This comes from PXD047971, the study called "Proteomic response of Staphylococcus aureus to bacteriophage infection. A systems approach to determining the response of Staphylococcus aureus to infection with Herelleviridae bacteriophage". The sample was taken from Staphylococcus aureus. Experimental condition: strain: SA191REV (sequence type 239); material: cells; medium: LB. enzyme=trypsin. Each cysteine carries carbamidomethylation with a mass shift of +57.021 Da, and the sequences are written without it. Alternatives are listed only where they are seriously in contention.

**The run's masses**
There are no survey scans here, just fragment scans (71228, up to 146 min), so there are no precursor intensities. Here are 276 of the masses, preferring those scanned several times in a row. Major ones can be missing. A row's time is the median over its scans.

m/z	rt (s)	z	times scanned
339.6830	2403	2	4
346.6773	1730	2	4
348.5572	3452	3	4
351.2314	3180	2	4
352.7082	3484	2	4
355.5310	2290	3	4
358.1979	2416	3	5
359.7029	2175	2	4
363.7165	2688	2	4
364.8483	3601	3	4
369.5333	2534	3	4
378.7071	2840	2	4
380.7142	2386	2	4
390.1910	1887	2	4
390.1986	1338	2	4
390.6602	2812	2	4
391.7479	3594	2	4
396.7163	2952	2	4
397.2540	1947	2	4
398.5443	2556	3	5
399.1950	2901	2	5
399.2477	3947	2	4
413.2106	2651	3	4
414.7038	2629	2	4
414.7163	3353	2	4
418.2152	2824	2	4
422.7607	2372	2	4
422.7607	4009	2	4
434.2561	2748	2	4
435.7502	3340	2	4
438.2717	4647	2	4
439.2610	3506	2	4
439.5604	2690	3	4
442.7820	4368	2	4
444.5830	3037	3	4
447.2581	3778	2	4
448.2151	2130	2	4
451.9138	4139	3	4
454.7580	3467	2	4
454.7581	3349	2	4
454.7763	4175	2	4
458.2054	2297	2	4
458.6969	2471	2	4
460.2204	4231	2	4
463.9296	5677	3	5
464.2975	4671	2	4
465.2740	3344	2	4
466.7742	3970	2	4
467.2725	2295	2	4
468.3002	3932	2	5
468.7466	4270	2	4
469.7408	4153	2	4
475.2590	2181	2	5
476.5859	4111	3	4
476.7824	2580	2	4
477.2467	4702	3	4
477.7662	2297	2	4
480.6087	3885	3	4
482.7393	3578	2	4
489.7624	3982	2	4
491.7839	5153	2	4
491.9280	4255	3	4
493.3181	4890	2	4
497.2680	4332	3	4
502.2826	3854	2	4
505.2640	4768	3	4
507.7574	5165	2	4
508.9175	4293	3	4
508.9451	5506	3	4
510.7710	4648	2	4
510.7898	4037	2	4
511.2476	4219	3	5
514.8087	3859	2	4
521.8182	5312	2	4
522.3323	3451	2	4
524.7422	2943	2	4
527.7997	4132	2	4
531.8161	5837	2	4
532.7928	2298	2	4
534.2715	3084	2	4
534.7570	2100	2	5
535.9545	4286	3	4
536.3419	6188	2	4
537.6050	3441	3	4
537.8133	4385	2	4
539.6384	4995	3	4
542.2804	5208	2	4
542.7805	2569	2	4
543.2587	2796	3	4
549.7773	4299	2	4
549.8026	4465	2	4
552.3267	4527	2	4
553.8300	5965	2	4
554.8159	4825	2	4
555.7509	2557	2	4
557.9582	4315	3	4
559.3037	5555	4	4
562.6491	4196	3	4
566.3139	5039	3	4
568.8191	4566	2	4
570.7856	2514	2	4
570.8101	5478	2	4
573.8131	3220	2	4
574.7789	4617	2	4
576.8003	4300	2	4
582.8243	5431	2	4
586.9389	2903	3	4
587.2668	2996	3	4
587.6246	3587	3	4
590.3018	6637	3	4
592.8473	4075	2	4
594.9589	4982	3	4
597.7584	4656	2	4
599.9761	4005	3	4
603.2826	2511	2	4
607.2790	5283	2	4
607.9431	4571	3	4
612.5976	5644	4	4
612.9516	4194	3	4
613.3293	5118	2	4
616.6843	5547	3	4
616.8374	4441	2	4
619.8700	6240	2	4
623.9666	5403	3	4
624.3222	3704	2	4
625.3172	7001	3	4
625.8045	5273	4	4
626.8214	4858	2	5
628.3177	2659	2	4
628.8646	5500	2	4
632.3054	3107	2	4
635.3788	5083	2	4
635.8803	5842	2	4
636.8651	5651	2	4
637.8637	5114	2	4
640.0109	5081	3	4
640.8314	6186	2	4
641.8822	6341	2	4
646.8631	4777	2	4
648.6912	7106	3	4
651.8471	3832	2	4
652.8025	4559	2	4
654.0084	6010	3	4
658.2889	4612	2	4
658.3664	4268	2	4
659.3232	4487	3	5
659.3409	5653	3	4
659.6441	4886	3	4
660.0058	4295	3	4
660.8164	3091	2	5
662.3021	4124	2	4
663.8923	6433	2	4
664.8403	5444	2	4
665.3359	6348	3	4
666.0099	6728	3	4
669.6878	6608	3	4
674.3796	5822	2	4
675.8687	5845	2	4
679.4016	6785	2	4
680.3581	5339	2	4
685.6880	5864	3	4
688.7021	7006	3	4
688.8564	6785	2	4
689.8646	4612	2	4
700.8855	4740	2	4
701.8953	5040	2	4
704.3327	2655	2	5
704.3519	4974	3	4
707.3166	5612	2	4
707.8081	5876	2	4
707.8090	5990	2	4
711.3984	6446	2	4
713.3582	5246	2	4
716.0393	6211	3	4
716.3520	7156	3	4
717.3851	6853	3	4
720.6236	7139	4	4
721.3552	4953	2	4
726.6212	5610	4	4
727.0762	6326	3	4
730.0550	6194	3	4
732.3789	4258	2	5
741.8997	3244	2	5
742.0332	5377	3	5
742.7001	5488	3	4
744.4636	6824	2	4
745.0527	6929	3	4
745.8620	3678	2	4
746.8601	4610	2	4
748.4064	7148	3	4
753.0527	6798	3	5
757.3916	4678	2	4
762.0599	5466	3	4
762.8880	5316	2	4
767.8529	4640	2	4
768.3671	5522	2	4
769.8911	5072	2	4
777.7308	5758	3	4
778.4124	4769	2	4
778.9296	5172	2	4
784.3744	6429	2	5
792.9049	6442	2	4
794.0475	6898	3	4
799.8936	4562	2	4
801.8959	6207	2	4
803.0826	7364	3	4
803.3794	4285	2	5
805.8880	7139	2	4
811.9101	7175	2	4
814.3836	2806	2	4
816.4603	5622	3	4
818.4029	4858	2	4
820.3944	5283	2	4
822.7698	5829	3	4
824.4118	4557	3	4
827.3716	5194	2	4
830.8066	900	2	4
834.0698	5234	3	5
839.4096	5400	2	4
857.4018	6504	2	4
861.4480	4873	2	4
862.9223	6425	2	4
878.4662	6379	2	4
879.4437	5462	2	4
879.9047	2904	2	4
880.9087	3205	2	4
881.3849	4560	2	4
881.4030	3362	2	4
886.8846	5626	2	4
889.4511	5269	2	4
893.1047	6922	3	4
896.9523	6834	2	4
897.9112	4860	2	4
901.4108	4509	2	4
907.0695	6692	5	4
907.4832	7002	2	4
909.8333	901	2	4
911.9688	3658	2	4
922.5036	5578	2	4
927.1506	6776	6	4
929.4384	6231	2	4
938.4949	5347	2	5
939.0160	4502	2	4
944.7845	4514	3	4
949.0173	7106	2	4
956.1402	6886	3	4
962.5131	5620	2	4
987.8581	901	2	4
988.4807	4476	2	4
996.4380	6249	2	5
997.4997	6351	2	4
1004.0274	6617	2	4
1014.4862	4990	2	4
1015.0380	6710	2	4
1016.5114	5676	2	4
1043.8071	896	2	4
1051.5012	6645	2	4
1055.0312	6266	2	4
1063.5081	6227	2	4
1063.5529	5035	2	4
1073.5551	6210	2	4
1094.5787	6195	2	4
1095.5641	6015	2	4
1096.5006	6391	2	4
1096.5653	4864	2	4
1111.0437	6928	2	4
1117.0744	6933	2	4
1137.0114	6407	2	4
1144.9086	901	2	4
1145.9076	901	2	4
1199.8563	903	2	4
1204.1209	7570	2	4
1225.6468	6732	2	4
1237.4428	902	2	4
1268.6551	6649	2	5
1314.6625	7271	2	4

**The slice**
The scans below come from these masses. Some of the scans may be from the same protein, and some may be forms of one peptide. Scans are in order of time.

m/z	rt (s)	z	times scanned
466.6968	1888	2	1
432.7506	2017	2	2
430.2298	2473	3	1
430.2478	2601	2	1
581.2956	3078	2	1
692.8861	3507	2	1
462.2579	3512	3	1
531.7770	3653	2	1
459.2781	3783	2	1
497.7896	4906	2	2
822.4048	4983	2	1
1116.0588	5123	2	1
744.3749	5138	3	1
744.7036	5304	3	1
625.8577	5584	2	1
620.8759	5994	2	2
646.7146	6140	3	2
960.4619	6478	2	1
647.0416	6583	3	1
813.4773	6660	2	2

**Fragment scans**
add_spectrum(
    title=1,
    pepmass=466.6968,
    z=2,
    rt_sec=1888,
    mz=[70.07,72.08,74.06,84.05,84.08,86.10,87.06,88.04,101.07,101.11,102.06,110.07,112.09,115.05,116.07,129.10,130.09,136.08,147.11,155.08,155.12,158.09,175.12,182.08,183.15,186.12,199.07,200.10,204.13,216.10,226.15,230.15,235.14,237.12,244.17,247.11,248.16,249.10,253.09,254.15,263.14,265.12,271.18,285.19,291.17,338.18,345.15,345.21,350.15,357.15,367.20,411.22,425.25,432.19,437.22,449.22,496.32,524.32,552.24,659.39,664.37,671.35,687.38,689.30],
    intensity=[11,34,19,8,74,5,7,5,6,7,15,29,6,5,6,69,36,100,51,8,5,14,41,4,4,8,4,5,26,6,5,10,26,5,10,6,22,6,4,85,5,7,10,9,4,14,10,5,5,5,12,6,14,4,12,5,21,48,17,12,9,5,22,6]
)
What it could be:
  NEHDFDR: moderate
Labelled peaks: {"imm E-H2O": 84.05, "a1": 87.06, "imm D": 88.04, "imm E": 102.06, "imm H": 110.07, "imm R-NH3": 112.09, "y1-NH3": 158.09, "y1": 175.12, "a2": 216.10, "y5^2": 345.15, "y3": 437.22, "y4": 552.24, "y5": 689.30}

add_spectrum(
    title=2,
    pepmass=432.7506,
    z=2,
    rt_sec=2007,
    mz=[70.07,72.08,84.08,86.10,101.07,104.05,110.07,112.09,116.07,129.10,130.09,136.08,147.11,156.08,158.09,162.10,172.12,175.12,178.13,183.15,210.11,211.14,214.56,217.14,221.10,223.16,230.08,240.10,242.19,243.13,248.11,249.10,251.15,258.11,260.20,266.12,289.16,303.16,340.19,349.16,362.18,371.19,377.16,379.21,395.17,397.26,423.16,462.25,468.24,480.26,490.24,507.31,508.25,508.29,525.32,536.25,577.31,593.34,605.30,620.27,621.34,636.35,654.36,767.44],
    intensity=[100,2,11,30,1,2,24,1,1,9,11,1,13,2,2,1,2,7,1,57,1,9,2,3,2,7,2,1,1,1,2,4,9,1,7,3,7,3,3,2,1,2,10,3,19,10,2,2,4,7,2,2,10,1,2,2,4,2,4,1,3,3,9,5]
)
What it could be:
  PIEQHIK: very high
Labelled peaks: {"imm P": 70.07, "imm K-NH3": 84.08, "imm L/I": 86.10, "imm Q": 101.07, "imm H": 110.07, "y1-H2O": 129.10, "y1-NH3": 130.09, "y1": 147.11, "a2": 183.15, "b2": 211.14, "internal HI-CO": 223.16, "internal EQ-H2O": 240.10, "y2-H2O": 242.19, "internal IE": 243.13, "internal HI": 251.15, "internal EQ": 258.11, "y2": 260.20, "internal QH": 266.12, "b5^2": 303.16, "b3": 340.19, "internal IEQ": 371.19, "internal EQH-H2O": 377.16, "internal QHI": 379.21, "internal EQH": 395.17, "y3": 397.26, "b4": 468.24, "y4-H2O": 507.31, "internal IEQH": 508.25, "y4-NH3": 508.29, "y4": 525.32, "a5": 577.31, "b5": 605.30, "y5-H2O": 636.35, "y5": 654.36, "y6": 767.44}

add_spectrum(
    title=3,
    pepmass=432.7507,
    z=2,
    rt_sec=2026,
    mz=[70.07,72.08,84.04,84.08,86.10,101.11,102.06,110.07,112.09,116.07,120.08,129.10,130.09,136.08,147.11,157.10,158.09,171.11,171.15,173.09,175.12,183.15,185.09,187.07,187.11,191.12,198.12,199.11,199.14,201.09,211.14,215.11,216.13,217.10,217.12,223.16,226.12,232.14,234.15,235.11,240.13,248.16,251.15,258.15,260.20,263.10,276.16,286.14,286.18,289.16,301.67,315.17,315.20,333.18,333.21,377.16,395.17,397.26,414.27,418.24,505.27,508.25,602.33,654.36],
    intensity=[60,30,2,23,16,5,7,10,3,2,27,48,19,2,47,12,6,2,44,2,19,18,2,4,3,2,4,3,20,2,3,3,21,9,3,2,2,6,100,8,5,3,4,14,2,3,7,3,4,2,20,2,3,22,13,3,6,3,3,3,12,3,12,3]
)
The same neutral mass and time as scan 2, whose b2, y2, y3 and y5 are here too. So it is probably the same peptide, although on its own this scan gives no match.
What it could be: no confident match

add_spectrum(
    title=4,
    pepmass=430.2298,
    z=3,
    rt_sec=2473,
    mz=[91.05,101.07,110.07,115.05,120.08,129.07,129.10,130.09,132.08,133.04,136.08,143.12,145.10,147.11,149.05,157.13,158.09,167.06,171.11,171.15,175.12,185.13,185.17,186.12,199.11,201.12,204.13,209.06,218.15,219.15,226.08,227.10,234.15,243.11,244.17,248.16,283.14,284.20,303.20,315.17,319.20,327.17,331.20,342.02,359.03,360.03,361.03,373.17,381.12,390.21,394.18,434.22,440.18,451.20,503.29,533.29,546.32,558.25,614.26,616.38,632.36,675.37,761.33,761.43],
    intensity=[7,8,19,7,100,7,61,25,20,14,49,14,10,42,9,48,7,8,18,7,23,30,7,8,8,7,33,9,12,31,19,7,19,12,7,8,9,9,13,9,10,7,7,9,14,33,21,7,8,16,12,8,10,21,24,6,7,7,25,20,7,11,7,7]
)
What it could be:
  KDENAVVVDATK: high
Labelled peaks: {"y1-H2O": 129.10, "y1-NH3": 130.09, "y1": 147.11, "b2-NH3": 227.10, "y2": 248.16, "y3": 319.20, "b3": 373.17, "y4": 434.22, "y5": 533.29, "b5": 558.25, "y6": 632.36}

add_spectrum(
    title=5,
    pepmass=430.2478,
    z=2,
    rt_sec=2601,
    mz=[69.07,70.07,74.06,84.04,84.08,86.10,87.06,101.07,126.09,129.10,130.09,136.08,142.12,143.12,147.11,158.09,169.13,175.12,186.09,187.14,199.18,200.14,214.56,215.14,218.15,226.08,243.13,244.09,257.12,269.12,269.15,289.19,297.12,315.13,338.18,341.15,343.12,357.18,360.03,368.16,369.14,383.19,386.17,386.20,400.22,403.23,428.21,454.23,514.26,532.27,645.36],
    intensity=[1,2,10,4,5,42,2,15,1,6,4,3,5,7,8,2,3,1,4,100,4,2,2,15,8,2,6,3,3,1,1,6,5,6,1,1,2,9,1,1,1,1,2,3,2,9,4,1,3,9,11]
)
What it could be:
  TLIENAAK: very high
Labelled peaks: {"a1": 74.06, "imm E-H2O": 84.04, "imm K-NH3": 84.08, "imm L/I": 86.10, "imm N": 87.06, "y1-H2O": 129.10, "y1-NH3": 130.09, "y1": 147.11, "internal NA-CO": 158.09, "internal NA": 186.09, "a2": 187.14, "y2-H2O": 200.14, "b2": 215.14, "y2": 218.15, "internal EN-H2O": 226.08, "internal IE": 243.13, "internal EN": 244.09, "internal NAA": 257.12, "y3": 289.19, "internal ENA-H2O": 297.12, "internal ENA": 315.13, "internal IEN": 357.18, "internal ENAA": 386.17, "y4-NH3": 386.20, "y4": 403.23, "internal IENA": 428.21, "y5-H2O": 514.26, "y5": 532.27, "y6": 645.36}

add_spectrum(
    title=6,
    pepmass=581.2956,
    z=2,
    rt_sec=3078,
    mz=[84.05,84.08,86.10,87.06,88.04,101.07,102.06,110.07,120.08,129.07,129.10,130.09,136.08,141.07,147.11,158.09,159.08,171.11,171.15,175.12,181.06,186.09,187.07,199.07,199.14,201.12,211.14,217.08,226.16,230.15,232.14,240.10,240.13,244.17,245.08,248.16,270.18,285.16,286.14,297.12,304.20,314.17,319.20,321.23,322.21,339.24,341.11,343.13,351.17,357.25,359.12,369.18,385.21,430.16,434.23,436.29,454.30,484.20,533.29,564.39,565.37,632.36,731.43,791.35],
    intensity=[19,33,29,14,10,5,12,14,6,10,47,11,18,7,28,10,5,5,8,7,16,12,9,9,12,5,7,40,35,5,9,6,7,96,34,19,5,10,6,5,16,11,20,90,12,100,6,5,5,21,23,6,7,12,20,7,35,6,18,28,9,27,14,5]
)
What it could be:
  DENAVVVDATK via the M+1 peak: very high
Labelled peaks: {"imm E-H2O": 84.05, "imm K-NH3": 84.08, "imm N": 87.06, "a1": 88.04, "imm E": 102.06, "y1-H2O": 129.10, "y1-NH3": 130.09, "y1": 147.11, "a2": 217.08, "y2-H2O": 230.15, "b2": 245.08, "y2": 248.16, "internal AVV": 270.18, "internal NAV": 285.16, "internal VDA": 286.14, "internal VVD": 314.17, "y3": 319.20, "b3-H2O": 341.11, "b3": 359.12, "internal VVDA": 385.21, "b4": 430.16, "y4": 434.23, "y5": 533.29, "y6": 632.36, "y7": 731.43}

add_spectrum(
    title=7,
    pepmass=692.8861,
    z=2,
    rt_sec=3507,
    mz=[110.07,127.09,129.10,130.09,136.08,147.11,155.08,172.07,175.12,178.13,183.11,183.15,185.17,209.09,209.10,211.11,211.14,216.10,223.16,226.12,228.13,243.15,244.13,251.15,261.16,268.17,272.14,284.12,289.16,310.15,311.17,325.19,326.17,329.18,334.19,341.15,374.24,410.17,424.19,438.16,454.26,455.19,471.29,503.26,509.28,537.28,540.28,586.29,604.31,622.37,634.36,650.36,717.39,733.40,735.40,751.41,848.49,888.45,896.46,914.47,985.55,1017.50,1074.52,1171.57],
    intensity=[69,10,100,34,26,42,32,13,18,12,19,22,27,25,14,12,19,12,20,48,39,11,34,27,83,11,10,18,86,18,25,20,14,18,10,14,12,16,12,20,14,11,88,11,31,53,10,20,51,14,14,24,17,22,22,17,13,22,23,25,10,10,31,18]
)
What it could be:
  LNTAHITYPLNK: very high
Labelled peaks: {"imm H": 110.07, "y1-H2O": 129.10, "y1-NH3": 130.09, "imm Y": 136.08, "y1": 147.11, "internal PL-CO": 183.15, "internal AH": 209.10, "b2-NH3": 211.11, "internal PL": 211.14, "internal NT": 216.10, "internal HI-CO": 223.16, "b2": 228.13, "y2-H2O": 243.15, "y2-NH3": 244.13, "internal HI": 251.15, "y2": 261.16, "internal TAH": 310.15, "b3-H2O": 311.17, "internal PLN": 325.19, "b3": 329.18, "y3": 374.24, "internal NTAH": 424.19, "y4-NH3": 454.26, "y4": 471.29, "a5": 509.28, "b5": 537.28, "a6": 622.37, "y5": 634.36, "b6": 650.36, "y6-H2O": 717.39, "b7-H2O": 733.40, "y6": 735.40, "b7": 751.41, "y7": 848.49, "b8-H2O": 896.46, "b8": 914.47, "y8": 985.55}

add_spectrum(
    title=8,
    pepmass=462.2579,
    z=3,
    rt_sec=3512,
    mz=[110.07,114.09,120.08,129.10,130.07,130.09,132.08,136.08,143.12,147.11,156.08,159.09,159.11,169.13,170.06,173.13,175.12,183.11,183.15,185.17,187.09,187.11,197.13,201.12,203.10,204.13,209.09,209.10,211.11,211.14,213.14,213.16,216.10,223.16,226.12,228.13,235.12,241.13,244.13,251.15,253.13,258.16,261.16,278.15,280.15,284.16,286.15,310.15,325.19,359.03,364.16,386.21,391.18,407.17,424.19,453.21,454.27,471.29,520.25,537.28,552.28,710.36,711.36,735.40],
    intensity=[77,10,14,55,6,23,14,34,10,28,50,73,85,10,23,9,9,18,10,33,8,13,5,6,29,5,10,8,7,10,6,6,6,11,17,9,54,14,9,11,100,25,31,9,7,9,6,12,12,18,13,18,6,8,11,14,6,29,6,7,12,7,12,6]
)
Same neutral mass as scan 7, at another charge and at about the same time. The peaks in common include scan 7's b2, b5, y1, y2, y4 and y6.
What it could be:
  LNTAHITYPLNK: very high
Labelled peaks: {"imm H": 110.07, "y1-H2O": 129.10, "y1-NH3": 130.09, "imm Y": 136.08, "y1": 147.11, "b2-NH3": 211.11, "b2": 228.13, "y2-NH3": 244.13, "y2": 261.16, "internal TAH": 310.15, "internal PLN": 325.19, "internal NTAH": 424.19, "y4-NH3": 454.27, "y4": 471.29, "b5-NH3": 520.25, "b5": 537.28, "y6": 735.40}

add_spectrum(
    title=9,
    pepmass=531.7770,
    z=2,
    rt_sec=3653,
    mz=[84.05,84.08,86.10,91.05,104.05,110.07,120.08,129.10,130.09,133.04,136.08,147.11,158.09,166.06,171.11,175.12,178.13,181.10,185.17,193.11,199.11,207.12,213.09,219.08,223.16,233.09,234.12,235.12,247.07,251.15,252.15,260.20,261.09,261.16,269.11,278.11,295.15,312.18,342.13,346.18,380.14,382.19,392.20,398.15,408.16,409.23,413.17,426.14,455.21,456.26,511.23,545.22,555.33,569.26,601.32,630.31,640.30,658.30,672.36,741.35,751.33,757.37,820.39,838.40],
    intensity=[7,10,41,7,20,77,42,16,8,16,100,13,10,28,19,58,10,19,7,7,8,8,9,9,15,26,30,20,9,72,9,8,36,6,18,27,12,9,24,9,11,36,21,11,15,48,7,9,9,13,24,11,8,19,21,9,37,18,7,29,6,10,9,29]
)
What it could be:
  YNIAPDELK: very high
Labelled peaks: {"imm E-H2O": 84.05, "imm K-NH3": 84.08, "imm L/I": 86.10, "y1-H2O": 129.10, "y1-NH3": 130.09, "imm Y": 136.08, "y1": 147.11, "y2": 260.20, "b2-NH3": 261.09, "b2": 278.11, "internal PDE": 342.13, "internal APDE": 413.17, "internal PDEL": 455.21, "y5": 601.32, "y6": 672.36}

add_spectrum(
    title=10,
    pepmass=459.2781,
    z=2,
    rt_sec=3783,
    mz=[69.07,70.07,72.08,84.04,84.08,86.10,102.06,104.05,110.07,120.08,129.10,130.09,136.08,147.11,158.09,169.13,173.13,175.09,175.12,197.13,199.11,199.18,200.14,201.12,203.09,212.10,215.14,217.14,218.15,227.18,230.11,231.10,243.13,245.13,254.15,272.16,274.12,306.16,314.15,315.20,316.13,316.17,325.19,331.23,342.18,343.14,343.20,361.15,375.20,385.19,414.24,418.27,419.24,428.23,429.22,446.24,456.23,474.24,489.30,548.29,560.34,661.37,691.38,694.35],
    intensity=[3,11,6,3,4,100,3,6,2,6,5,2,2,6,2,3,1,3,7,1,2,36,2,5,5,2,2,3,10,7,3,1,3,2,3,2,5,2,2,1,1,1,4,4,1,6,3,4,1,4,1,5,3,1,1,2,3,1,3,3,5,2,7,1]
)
What it could be:
  IIMAASLAK: very high
Labelled peaks: {"imm K-NH3": 84.08, "imm L/I": 86.10, "imm M": 104.05, "y1-H2O": 129.10, "y1-NH3": 130.09, "y1": 147.11, "internal MA-CO": 175.09, "a2": 199.18, "y2-H2O": 200.14, "y2-NH3": 201.12, "internal MA": 203.09, "internal AAS-H2O": 212.10, "internal IM-CO": 217.14, "y2": 218.15, "b2": 227.18, "internal AAS": 230.11, "internal IM": 245.13, "y6-NH3^2": 272.16, "internal MAA": 274.12, "internal IMA": 316.17, "y3": 331.23, "internal AASL": 343.20, "internal MAAS": 361.15, "y4": 418.27, "y5": 489.30, "y6": 560.34, "y7": 691.38}

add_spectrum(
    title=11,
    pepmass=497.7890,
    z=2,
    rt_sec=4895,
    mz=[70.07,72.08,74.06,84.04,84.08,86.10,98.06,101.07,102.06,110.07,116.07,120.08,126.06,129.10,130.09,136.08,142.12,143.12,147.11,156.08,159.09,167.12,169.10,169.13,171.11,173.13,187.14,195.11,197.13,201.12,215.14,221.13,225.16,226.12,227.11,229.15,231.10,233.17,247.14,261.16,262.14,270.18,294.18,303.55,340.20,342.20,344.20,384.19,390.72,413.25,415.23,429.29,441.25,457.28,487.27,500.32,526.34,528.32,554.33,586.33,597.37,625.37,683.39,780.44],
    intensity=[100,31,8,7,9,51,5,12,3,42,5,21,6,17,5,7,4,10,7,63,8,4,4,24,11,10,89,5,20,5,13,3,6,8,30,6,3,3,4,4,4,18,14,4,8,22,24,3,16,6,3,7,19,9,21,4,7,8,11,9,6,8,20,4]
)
What it could be:
  TLPPVFIAH: very high
Labelled peaks: {"imm P": 70.07, "imm V": 72.08, "a1": 74.06, "imm L/I": 86.10, "imm H": 110.07, "imm F": 120.08, "y1": 156.08, "internal PP-CO": 167.12, "a2": 187.14, "internal PP": 195.11, "b2-H2O": 197.13, "b2": 215.14, "y2": 227.11, "internal FI-CO": 233.17, "internal VF": 247.14, "internal FI": 261.16, "b3-H2O": 294.18, "y3": 340.20, "y6^2": 342.20, "internal PVF": 344.20, "y7^2": 390.72, "internal PPVF": 441.25, "internal PVFI": 457.28, "y4": 487.27, "internal PVFIA": 528.32, "internal PPVFI": 554.33, "y5": 586.33, "internal PPVFIA": 625.37, "y6": 683.39, "y7": 780.44}

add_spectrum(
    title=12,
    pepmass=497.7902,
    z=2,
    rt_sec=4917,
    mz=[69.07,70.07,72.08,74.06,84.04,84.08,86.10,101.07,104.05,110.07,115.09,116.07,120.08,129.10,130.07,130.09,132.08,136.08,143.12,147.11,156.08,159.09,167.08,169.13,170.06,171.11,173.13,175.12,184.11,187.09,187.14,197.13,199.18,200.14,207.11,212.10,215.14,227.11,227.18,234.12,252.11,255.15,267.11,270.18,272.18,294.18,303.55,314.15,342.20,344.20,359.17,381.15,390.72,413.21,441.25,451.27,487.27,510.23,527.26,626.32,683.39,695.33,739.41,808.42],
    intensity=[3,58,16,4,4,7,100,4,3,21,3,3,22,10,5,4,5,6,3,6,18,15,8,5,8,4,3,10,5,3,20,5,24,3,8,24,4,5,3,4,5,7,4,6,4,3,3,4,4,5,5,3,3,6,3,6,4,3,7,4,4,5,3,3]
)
Same precursor as scan 11 and at about the same time. Recurring here: scan 11's b2, y1, y2, y4, y6, y6^2 and y7^2.
What it could be:
  TLPPVFIAH: low
Labelled peaks: {"imm P": 70.07, "imm V": 72.08, "a1": 74.06, "imm L/I": 86.10, "imm H": 110.07, "imm F": 120.08, "y1": 156.08, "a2": 187.14, "b2-H2O": 197.13, "b2": 215.14, "y2": 227.11, "b3-H2O": 294.18, "y6^2": 342.20, "internal PVF": 344.20, "y7^2": 390.72, "internal PPVF": 441.25, "y4": 487.27, "y6": 683.39}

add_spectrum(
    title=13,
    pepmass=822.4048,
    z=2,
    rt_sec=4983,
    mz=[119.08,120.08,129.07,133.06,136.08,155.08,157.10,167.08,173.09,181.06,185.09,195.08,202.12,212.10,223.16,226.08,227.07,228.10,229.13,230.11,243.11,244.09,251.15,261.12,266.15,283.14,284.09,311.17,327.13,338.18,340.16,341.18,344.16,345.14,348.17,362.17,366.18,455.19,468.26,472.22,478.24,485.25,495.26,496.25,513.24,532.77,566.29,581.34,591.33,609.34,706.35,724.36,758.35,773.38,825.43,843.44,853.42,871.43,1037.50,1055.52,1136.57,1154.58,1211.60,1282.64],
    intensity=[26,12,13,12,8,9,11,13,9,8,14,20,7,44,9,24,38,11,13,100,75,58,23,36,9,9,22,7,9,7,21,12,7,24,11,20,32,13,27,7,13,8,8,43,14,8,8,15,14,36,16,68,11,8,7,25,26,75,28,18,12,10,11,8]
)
What it could be:
  GTSIHLDFPSVGATQN: very high
Labelled peaks: {"imm F": 120.08, "internal GA": 129.07, "y1": 133.06, "internal AT-H2O": 155.08, "internal VG": 157.10, "internal PS-H2O": 167.08, "internal AT": 173.09, "internal PS": 185.09, "internal TQ-CO": 202.12, "internal TQ-H2O": 212.10, "internal IH-CO": 223.16, "b3-H2O": 228.10, "internal TQ": 230.11, "y2-H2O": 243.11, "y2-NH3": 244.09, "internal IH": 251.15, "y2": 261.12, "internal SIH": 338.18, "b4-H2O": 341.18, "y3-H2O": 344.16, "y3-NH3": 345.14, "y3": 362.17, "internal HLD": 366.18, "a5": 468.26, "y5-H2O": 472.22, "b5-H2O": 478.24, "b5": 496.25, "internal HLDF": 513.24, "a6": 581.34, "b6-H2O": 591.33, "b6": 609.34, "b7-H2O": 706.35, "b7": 724.36, "y8": 773.38, "a8": 843.44, "b8-H2O": 853.42, "b8": 871.43, "b10-H2O": 1037.50, "b10": 1055.52, "b11-H2O": 1136.57, "b11": 1154.58, "b12": 1211.60, "b13": 1282.64}

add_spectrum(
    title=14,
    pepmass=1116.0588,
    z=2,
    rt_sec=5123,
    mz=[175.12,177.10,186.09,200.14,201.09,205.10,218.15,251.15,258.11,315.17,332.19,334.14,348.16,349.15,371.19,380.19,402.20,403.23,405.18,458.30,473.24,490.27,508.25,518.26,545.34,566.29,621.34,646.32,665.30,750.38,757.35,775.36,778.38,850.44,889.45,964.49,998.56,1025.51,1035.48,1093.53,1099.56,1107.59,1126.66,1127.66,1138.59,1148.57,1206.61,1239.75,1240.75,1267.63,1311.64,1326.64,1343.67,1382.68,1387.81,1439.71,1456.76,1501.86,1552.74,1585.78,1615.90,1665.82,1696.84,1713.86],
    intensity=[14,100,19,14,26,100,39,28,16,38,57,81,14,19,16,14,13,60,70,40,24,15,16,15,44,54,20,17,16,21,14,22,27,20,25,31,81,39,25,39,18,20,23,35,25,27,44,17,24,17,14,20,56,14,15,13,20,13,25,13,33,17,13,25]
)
What it could be:
  GFEALGAEIHLENGNIYANAK: very high
Labelled peaks: {"a2": 177.10, "internal AN": 186.09, "y2-H2O": 200.14, "internal EA": 201.09, "b2": 205.10, "y2": 218.15, "internal IH": 251.15, "internal GAE": 258.11, "y3-NH3": 315.17, "y3": 332.19, "b3": 334.14, "internal FEA": 348.16, "internal YAN": 349.15, "internal EALG": 371.19, "internal EIH": 380.19, "y4": 403.23, "b4": 405.18, "a5": 490.27, "b5": 518.26, "y5": 566.29, "b7": 646.32, "b8-H2O": 757.35, "b8": 775.36, "y8": 850.44, "y9": 964.49, "b10": 1025.51, "y10": 1093.53, "b11": 1138.59, "y11": 1206.61, "b12": 1267.63, "y12-NH3": 1326.64, "y12": 1343.67, "y13": 1456.76, "b15": 1552.74, "y14": 1585.78, "b16": 1665.82, "y16-NH3": 1696.84, "y16": 1713.86}

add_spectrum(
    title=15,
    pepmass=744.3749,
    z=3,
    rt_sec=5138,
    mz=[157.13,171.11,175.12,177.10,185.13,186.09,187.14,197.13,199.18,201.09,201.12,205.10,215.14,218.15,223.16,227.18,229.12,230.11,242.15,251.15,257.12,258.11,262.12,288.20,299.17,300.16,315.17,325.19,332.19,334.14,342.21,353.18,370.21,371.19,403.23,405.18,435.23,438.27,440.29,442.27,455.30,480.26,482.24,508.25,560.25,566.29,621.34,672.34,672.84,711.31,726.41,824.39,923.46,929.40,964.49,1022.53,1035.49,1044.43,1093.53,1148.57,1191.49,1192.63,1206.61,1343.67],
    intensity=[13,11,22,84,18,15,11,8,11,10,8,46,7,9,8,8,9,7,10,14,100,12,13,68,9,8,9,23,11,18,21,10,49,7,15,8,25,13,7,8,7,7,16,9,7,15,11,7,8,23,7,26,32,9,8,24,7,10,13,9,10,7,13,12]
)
The same neutral mass as scan 14, at another charge and at about the same time. The peaks in common include that scan's y2, y3, y4, y5, y9, y10, y11 and y12.
What it could be:
  GFEALGAEIHLENGNIYANAK: very high
Labelled peaks: {"a2": 177.10, "y2-NH3": 201.12, "b2": 205.10, "y2": 218.15, "internal ALG": 242.15, "internal ANA": 257.12, "internal GAE": 258.11, "y3-NH3": 315.17, "y3": 332.19, "b3": 334.14, "y4": 403.23, "b4": 405.18, "y5": 566.29, "y12^2": 672.34, "y12^2 13C": 672.84, "y9": 964.49, "y10": 1093.53, "y11": 1206.61, "y12": 1343.67}
Probable co-eluting peptide: ALIFDSEYDPYR, 2+, precursor 744.85. Ions: y1 175.12, b2 185.13, y3 435.23, y7 929.40, y8 1044.43, y9 1191.49

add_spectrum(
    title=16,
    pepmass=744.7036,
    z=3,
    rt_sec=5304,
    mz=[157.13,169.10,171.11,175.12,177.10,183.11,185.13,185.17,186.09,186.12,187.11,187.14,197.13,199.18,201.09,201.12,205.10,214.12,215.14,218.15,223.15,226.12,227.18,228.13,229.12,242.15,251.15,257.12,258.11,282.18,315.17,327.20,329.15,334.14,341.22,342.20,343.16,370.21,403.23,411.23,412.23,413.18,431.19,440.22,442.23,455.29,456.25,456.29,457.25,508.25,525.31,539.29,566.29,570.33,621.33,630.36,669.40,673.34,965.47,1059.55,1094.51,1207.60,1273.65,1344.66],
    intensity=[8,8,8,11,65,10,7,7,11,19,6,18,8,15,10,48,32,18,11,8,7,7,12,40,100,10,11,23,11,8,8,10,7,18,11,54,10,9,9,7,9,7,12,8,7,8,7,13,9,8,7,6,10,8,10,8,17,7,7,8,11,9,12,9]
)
Against scan 14, the neutral mass is about 0.99 Da heavier. Recurring here: scan 14's b2, b3, y2, y4 and y5. Moved by the same mass: scan 14's y9 to 965.47, y10 to 1094.51, y11 to 1207.60, y12 to 1344.66.
What it could be:
  GFEALGAEIHLEN[Deamidated]GNIYANAK: moderate
  GFEALGAEIHLENGN[Deamidated]IYANAK: very low
Localization is not certain.
Labelled peaks (first sequence): {"a2": 177.10, "y2-NH3": 201.12, "b2": 205.10, "y2": 218.15, "internal ALG": 242.15, "internal ANA": 257.12, "internal GAE": 258.11, "y3-NH3": 315.17, "b3": 334.14, "y4": 403.23, "y5": 566.29, "y9": 965.47, "y10": 1094.51, "y11": 1207.60, "y12": 1344.66}

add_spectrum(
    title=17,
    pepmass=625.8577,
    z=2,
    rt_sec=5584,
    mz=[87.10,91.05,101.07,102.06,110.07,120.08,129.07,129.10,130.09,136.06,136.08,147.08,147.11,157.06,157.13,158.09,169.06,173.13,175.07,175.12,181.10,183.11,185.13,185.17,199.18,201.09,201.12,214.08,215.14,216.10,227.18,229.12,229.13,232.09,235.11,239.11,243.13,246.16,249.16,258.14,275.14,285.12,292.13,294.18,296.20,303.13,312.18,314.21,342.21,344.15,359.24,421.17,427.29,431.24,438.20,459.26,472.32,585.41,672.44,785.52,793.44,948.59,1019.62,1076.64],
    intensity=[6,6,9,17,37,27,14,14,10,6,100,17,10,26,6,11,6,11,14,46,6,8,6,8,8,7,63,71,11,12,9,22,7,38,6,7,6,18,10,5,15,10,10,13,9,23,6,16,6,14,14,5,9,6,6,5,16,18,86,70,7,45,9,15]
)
What it could be:
  SSGAYLSLLIAR: very high
Labelled peaks: {"internal GA-CO": 101.07, "internal GA": 129.07, "imm Y": 136.08, "a2": 147.08, "b2-H2O": 157.06, "internal IA-CO": 157.13, "y1-NH3": 158.09, "internal LS-CO": 173.13, "b2": 175.07, "y1": 175.12, "internal LS-H2O": 183.11, "internal IA": 185.13, "internal LL-CO": 199.18, "internal LS": 201.12, "b3-H2O": 214.08, "internal SGA": 216.10, "internal LL": 227.18, "y2-NH3": 229.13, "b3": 232.09, "internal AY": 235.11, "y2": 246.16, "a4": 275.14, "b4-H2O": 285.12, "internal GAY": 292.13, "internal LSL-H2O": 296.20, "b4": 303.13, "internal LSL": 314.21, "y3-NH3": 342.21, "y3": 359.24, "internal LSLL": 427.29, "y4": 472.32, "y5": 585.41, "y6": 672.44, "y7": 785.52, "y8": 948.59, "y9": 1019.62, "y10": 1076.64}

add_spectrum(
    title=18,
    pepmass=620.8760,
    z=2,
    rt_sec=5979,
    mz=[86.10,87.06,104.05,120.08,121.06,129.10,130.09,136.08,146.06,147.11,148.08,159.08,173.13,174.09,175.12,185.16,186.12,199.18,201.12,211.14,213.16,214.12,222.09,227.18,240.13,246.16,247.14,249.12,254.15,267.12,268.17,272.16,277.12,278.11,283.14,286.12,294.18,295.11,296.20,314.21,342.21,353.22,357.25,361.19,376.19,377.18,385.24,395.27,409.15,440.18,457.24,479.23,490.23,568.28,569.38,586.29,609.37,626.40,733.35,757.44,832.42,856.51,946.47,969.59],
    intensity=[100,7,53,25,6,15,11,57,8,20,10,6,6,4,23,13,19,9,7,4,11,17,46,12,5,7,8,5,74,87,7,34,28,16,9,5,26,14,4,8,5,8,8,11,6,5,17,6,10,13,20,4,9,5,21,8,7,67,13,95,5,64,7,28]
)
What it could be:
  ASILVMGPLLAR: very high
Labelled peaks: {"imm L/I": 86.10, "imm M": 104.05, "b2": 159.08, "internal SI-CO": 173.13, "y1": 175.12, "internal LV-CO": 185.16, "internal IL-CO": 199.18, "internal SI": 201.12, "internal PL": 211.14, "internal LV": 213.16, "internal IL": 227.18, "y2": 246.16, "b3-H2O": 254.15, "internal GPL": 268.17, "b3": 272.16, "internal MGP": 286.12, "internal SIL-H2O": 296.20, "internal SIL": 314.21, "y3-NH3": 342.21, "a4": 357.25, "b4": 385.24, "internal PLLA": 395.27, "y5": 569.38, "y6-NH3": 609.37, "y6": 626.40, "y7": 757.44, "y8": 856.51, "y9": 969.59}
Probable co-eluting peptide: MYNVFEYFK, 2+, precursor 620.79. Ions: y1 147.11, y2 294.18, b2 295.11, b3 409.15, y3 457.24, y4 586.29, y5 733.35, y6 832.42, y7 946.47

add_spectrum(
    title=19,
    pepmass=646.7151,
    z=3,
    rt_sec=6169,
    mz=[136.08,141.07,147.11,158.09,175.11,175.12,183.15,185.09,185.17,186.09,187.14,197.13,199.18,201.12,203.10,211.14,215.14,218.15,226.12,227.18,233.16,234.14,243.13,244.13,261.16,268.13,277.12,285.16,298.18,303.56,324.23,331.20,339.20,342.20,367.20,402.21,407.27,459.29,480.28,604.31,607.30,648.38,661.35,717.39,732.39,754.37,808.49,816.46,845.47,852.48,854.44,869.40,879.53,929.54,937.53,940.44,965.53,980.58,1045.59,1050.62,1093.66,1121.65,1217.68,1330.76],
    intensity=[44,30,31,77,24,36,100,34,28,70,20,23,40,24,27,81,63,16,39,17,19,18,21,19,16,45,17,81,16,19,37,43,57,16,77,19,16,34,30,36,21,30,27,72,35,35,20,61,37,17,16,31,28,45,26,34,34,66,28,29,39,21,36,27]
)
What it could be:
  NAVLPILTASLLASDKPSK: very high
Labelled peaks: {"y1": 147.11, "a2": 158.09, "b2": 186.09, "y2": 234.14, "b3-NH3": 268.13, "b3": 285.16, "internal LPI": 324.23, "y3": 331.20, "y4": 459.29, "y6": 661.35, "y7": 732.39, "y8": 845.47, "b10": 980.58, "y10": 1045.59, "b11": 1093.66, "y12": 1217.68, "y13": 1330.76}

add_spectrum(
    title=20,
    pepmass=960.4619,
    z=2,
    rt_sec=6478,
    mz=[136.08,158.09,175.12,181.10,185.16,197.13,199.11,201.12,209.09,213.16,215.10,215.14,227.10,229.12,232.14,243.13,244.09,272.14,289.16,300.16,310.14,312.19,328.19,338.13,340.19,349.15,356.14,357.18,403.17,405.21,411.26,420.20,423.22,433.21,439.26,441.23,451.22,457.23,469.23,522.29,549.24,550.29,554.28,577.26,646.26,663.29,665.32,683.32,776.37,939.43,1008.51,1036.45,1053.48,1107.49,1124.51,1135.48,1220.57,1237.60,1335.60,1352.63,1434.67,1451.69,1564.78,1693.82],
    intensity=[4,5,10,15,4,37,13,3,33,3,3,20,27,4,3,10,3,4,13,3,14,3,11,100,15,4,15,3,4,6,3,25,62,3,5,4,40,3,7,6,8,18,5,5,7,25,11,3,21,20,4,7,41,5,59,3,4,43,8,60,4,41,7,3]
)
What it could be:
  EPEIVDLANYINEMGGR: very high
Labelled peaks: {"imm Y": 136.08, "y1-NH3": 158.09, "y1": 175.12, "internal IV-CO": 185.16, "a2": 199.11, "internal DL-CO": 201.12, "b2-H2O": 209.09, "internal IV": 213.16, "internal VD": 215.10, "internal EI-CO": 215.14, "b2": 227.10, "internal DL": 229.12, "y2": 232.14, "internal EI": 243.13, "internal NE": 244.09, "y3-NH3": 272.14, "y3": 289.16, "internal DLA": 300.16, "internal IVD": 328.19, "b3-H2O": 338.13, "internal PEI": 340.19, "internal ANY": 349.15, "b3": 356.14, "internal INE": 357.18, "y4-NH3": 403.17, "y4": 420.20, "internal PEIV": 439.26, "a4": 441.23, "b4-H2O": 451.22, "internal EIVD": 457.23, "b4": 469.23, "y5": 549.24, "b5-H2O": 550.29, "internal PEIVD": 554.28, "y6-NH3": 646.26, "y6": 663.29, "b6-H2O": 665.32, "b6": 683.32, "y7": 776.37, "y8": 939.43, "y9-NH3": 1036.45, "y9": 1053.48, "y10-NH3": 1107.49, "y10": 1124.51, "y11-NH3": 1220.57, "y11": 1237.60, "y12-NH3": 1335.60, "y12": 1352.63, "y13-NH3": 1434.67, "y13": 1451.69, "y14": 1564.78, "y15": 1693.82}

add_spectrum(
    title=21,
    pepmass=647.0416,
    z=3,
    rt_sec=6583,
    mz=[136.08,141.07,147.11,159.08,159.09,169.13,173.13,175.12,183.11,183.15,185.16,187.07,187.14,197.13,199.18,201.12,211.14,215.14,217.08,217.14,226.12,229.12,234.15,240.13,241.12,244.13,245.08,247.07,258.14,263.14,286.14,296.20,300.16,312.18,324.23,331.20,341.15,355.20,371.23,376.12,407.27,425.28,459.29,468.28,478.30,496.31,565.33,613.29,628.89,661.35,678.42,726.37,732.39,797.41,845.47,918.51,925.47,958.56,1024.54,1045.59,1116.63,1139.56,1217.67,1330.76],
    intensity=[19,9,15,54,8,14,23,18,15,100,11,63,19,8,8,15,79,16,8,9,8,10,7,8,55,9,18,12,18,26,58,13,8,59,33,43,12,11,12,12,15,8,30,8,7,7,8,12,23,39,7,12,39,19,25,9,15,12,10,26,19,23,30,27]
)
Compared with scan 19, the neutral mass is about 0.98 Da heavier. Shared peaks include that scan's y3, y4, y6, y7, y8, y10, y12 and y13. Moved by the same mass: that scan's b2 to 187.07, b3 to 286.14.
What it could be:
  N[Deamidated]AVLPILTASLLASDKPSK: high
Labelled peaks: {"y1": 147.11, "a2": 159.08, "b2": 187.07, "y2": 234.15, "a3": 258.14, "b3": 286.14, "internal LPI": 324.23, "y3": 331.20, "internal PILT": 425.28, "y4": 459.29, "internal PILTA": 496.31, "y6": 661.35, "y7": 732.39, "y8": 845.47, "y9": 958.56, "y10": 1045.59, "y11": 1116.63, "y12": 1217.67, "y13": 1330.76}

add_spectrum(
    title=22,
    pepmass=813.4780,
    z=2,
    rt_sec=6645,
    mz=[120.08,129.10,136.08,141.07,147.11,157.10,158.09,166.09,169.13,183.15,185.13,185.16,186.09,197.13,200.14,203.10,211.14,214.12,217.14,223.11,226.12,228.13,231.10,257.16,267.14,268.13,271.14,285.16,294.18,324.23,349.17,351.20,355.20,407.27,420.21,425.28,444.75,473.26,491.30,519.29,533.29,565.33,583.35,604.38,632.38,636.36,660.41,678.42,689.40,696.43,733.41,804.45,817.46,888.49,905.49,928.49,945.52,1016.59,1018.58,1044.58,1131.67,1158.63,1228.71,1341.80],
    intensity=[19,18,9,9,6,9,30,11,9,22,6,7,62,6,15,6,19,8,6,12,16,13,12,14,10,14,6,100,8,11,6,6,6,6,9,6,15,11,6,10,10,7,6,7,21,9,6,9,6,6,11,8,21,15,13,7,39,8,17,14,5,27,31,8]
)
Compared with scan 19, this peptide measures about 312.18 Da lighter. The peaks in common include that scan's b2, b3 and y1. Moved by the same mass: scan 19's y6 to 349.17 (y3 here), y7 to 420.21 (y4 here), y8 to 533.29 (y5 here), y10 to 733.41 (y7 here), y12 to 905.49 (y9 here).
What it could be:
  NAVLPILTASLLASDK: very high
Labelled peaks: {"y1-H2O": 129.10, "y1": 147.11, "a2": 158.09, "internal LP-CO": 183.15, "internal LA": 185.13, "b2": 186.09, "internal LP": 211.14, "a3": 257.16, "b3-H2O": 267.14, "b3-NH3": 268.13, "b3": 285.16, "internal LPI": 324.23, "y3": 349.17, "y4": 420.21, "internal PILT": 425.28, "y5": 533.29, "internal PILTAS": 583.35, "y7": 733.41, "y8": 804.45, "y9": 905.49, "y10": 1018.58, "y11": 1131.67, "y12": 1228.71, "y13": 1341.80}

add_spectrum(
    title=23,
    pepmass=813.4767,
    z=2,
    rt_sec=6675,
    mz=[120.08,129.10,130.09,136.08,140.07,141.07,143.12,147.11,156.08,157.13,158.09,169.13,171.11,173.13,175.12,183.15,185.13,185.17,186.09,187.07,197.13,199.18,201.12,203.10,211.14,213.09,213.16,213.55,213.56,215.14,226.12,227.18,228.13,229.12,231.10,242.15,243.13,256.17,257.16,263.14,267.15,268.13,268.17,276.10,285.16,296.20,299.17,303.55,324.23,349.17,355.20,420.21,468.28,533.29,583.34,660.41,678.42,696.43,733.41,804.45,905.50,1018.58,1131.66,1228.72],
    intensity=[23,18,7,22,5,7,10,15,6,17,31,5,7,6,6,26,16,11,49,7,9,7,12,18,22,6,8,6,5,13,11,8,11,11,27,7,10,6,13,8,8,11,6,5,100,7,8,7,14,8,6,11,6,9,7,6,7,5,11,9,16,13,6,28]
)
The same precursor as scan 22. Recurring here: that scan's y4, y5, y7, y8, y9, y10, y11 and y12.
What it could be:
  NAVLPILTASLLASDK: very high
Labelled peaks: {"y1-H2O": 129.10, "y1-NH3": 130.09, "internal AV-CO": 143.12, "y1": 147.11, "internal LA-CO": 157.13, "a2": 158.09, "internal AV": 171.11, "internal SL-CO": 173.13, "internal LP-CO": 183.15, "internal LA": 185.13, "internal VL-CO": 185.17, "b2": 186.09, "internal LT-H2O": 197.13, "internal IL-CO": 199.18, "internal SL": 201.12, "internal LP": 211.14, "internal VL": 213.16, "internal LT": 215.14, "internal IL": 227.18, "a3": 257.16, "b3-H2O": 267.15, "b3-NH3": 268.13, "b3": 285.16, "internal LPI": 324.23, "y3": 349.17, "y4": 420.21, "y5": 533.29, "internal PILTAS": 583.34, "y7": 733.41, "y8": 804.45, "y9": 905.50, "y10": 1018.58, "y11": 1131.66, "y12": 1228.72}

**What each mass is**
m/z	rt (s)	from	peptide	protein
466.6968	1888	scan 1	NEHDFDR (uncertain)	Alpha/beta hydrolase (A0A5S9ET52), if the peptide is right
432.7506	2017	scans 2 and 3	PIEQHIK	murA1
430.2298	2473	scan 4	KDENAVVVDATK	murA1
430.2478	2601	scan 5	TLIENAAK	murA1
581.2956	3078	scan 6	DENAVVVDATK via the M+1 peak	murA1
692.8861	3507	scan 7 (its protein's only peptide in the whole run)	LNTAHITYPLNK	Glycosyl transferase family 2 (A0A2C9TJN3) (rests on one peptide)
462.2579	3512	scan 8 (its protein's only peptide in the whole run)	LNTAHITYPLNK	Glycosyl transferase family 2 (A0A2C9TJN3) (rests on one peptide)
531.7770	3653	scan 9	YNIAPDELK	Alpha/beta hydrolase (A0A5S9ET52)
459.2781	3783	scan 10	IIMAASLAK	murA1
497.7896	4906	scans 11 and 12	TLPPVFIAH	Alpha/beta hydrolase (A0A5S9ET52)
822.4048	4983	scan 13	GTSIHLDFPSVGATQN	murA1
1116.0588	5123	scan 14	GFEALGAEIHLENGNIYANAK	murA1
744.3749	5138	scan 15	GFEALGAEIHLENGNIYANAK	murA1
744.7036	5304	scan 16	GFEALGAEIHLEN[Deamidated]GNIYANAK (site uncertain)	murA1
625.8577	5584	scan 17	SSGAYLSLLIAR	Alpha/beta hydrolase (A0A5S9ET52)
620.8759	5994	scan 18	ASILVMGPLLAR	murA1
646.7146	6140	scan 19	NAVLPILTASLLASDKPSK	murA1
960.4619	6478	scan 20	EPEIVDLANYINEMGGR	murA1
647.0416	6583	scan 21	N[Deamidated]AVLPILTASLLASDKPSK	murA1
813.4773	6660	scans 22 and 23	NAVLPILTASLLASDK	murA1

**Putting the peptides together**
- Scans 2, 4, 5, 6, 10, 13, 14, 15, 16, 18, 19, 20, 21, 22 and 23: 11 peptides of UDP-N-acetylglucosamine 1-carboxyvinyltransferase 1 (murA1, Q931H5). These scans cover residues 23-41, 69-80, 96-107, 125-152, 157-181 and 184-208 of its 421 residues.
- Scans 9, 11 and 17: 3 peptides of Alpha/beta hydrolase (TMSFP482_02880, A0A5S9ET52). These scans cover residues 104-115 and 199-216 of its 275 residues. Scans 1 and 12 may belong here too.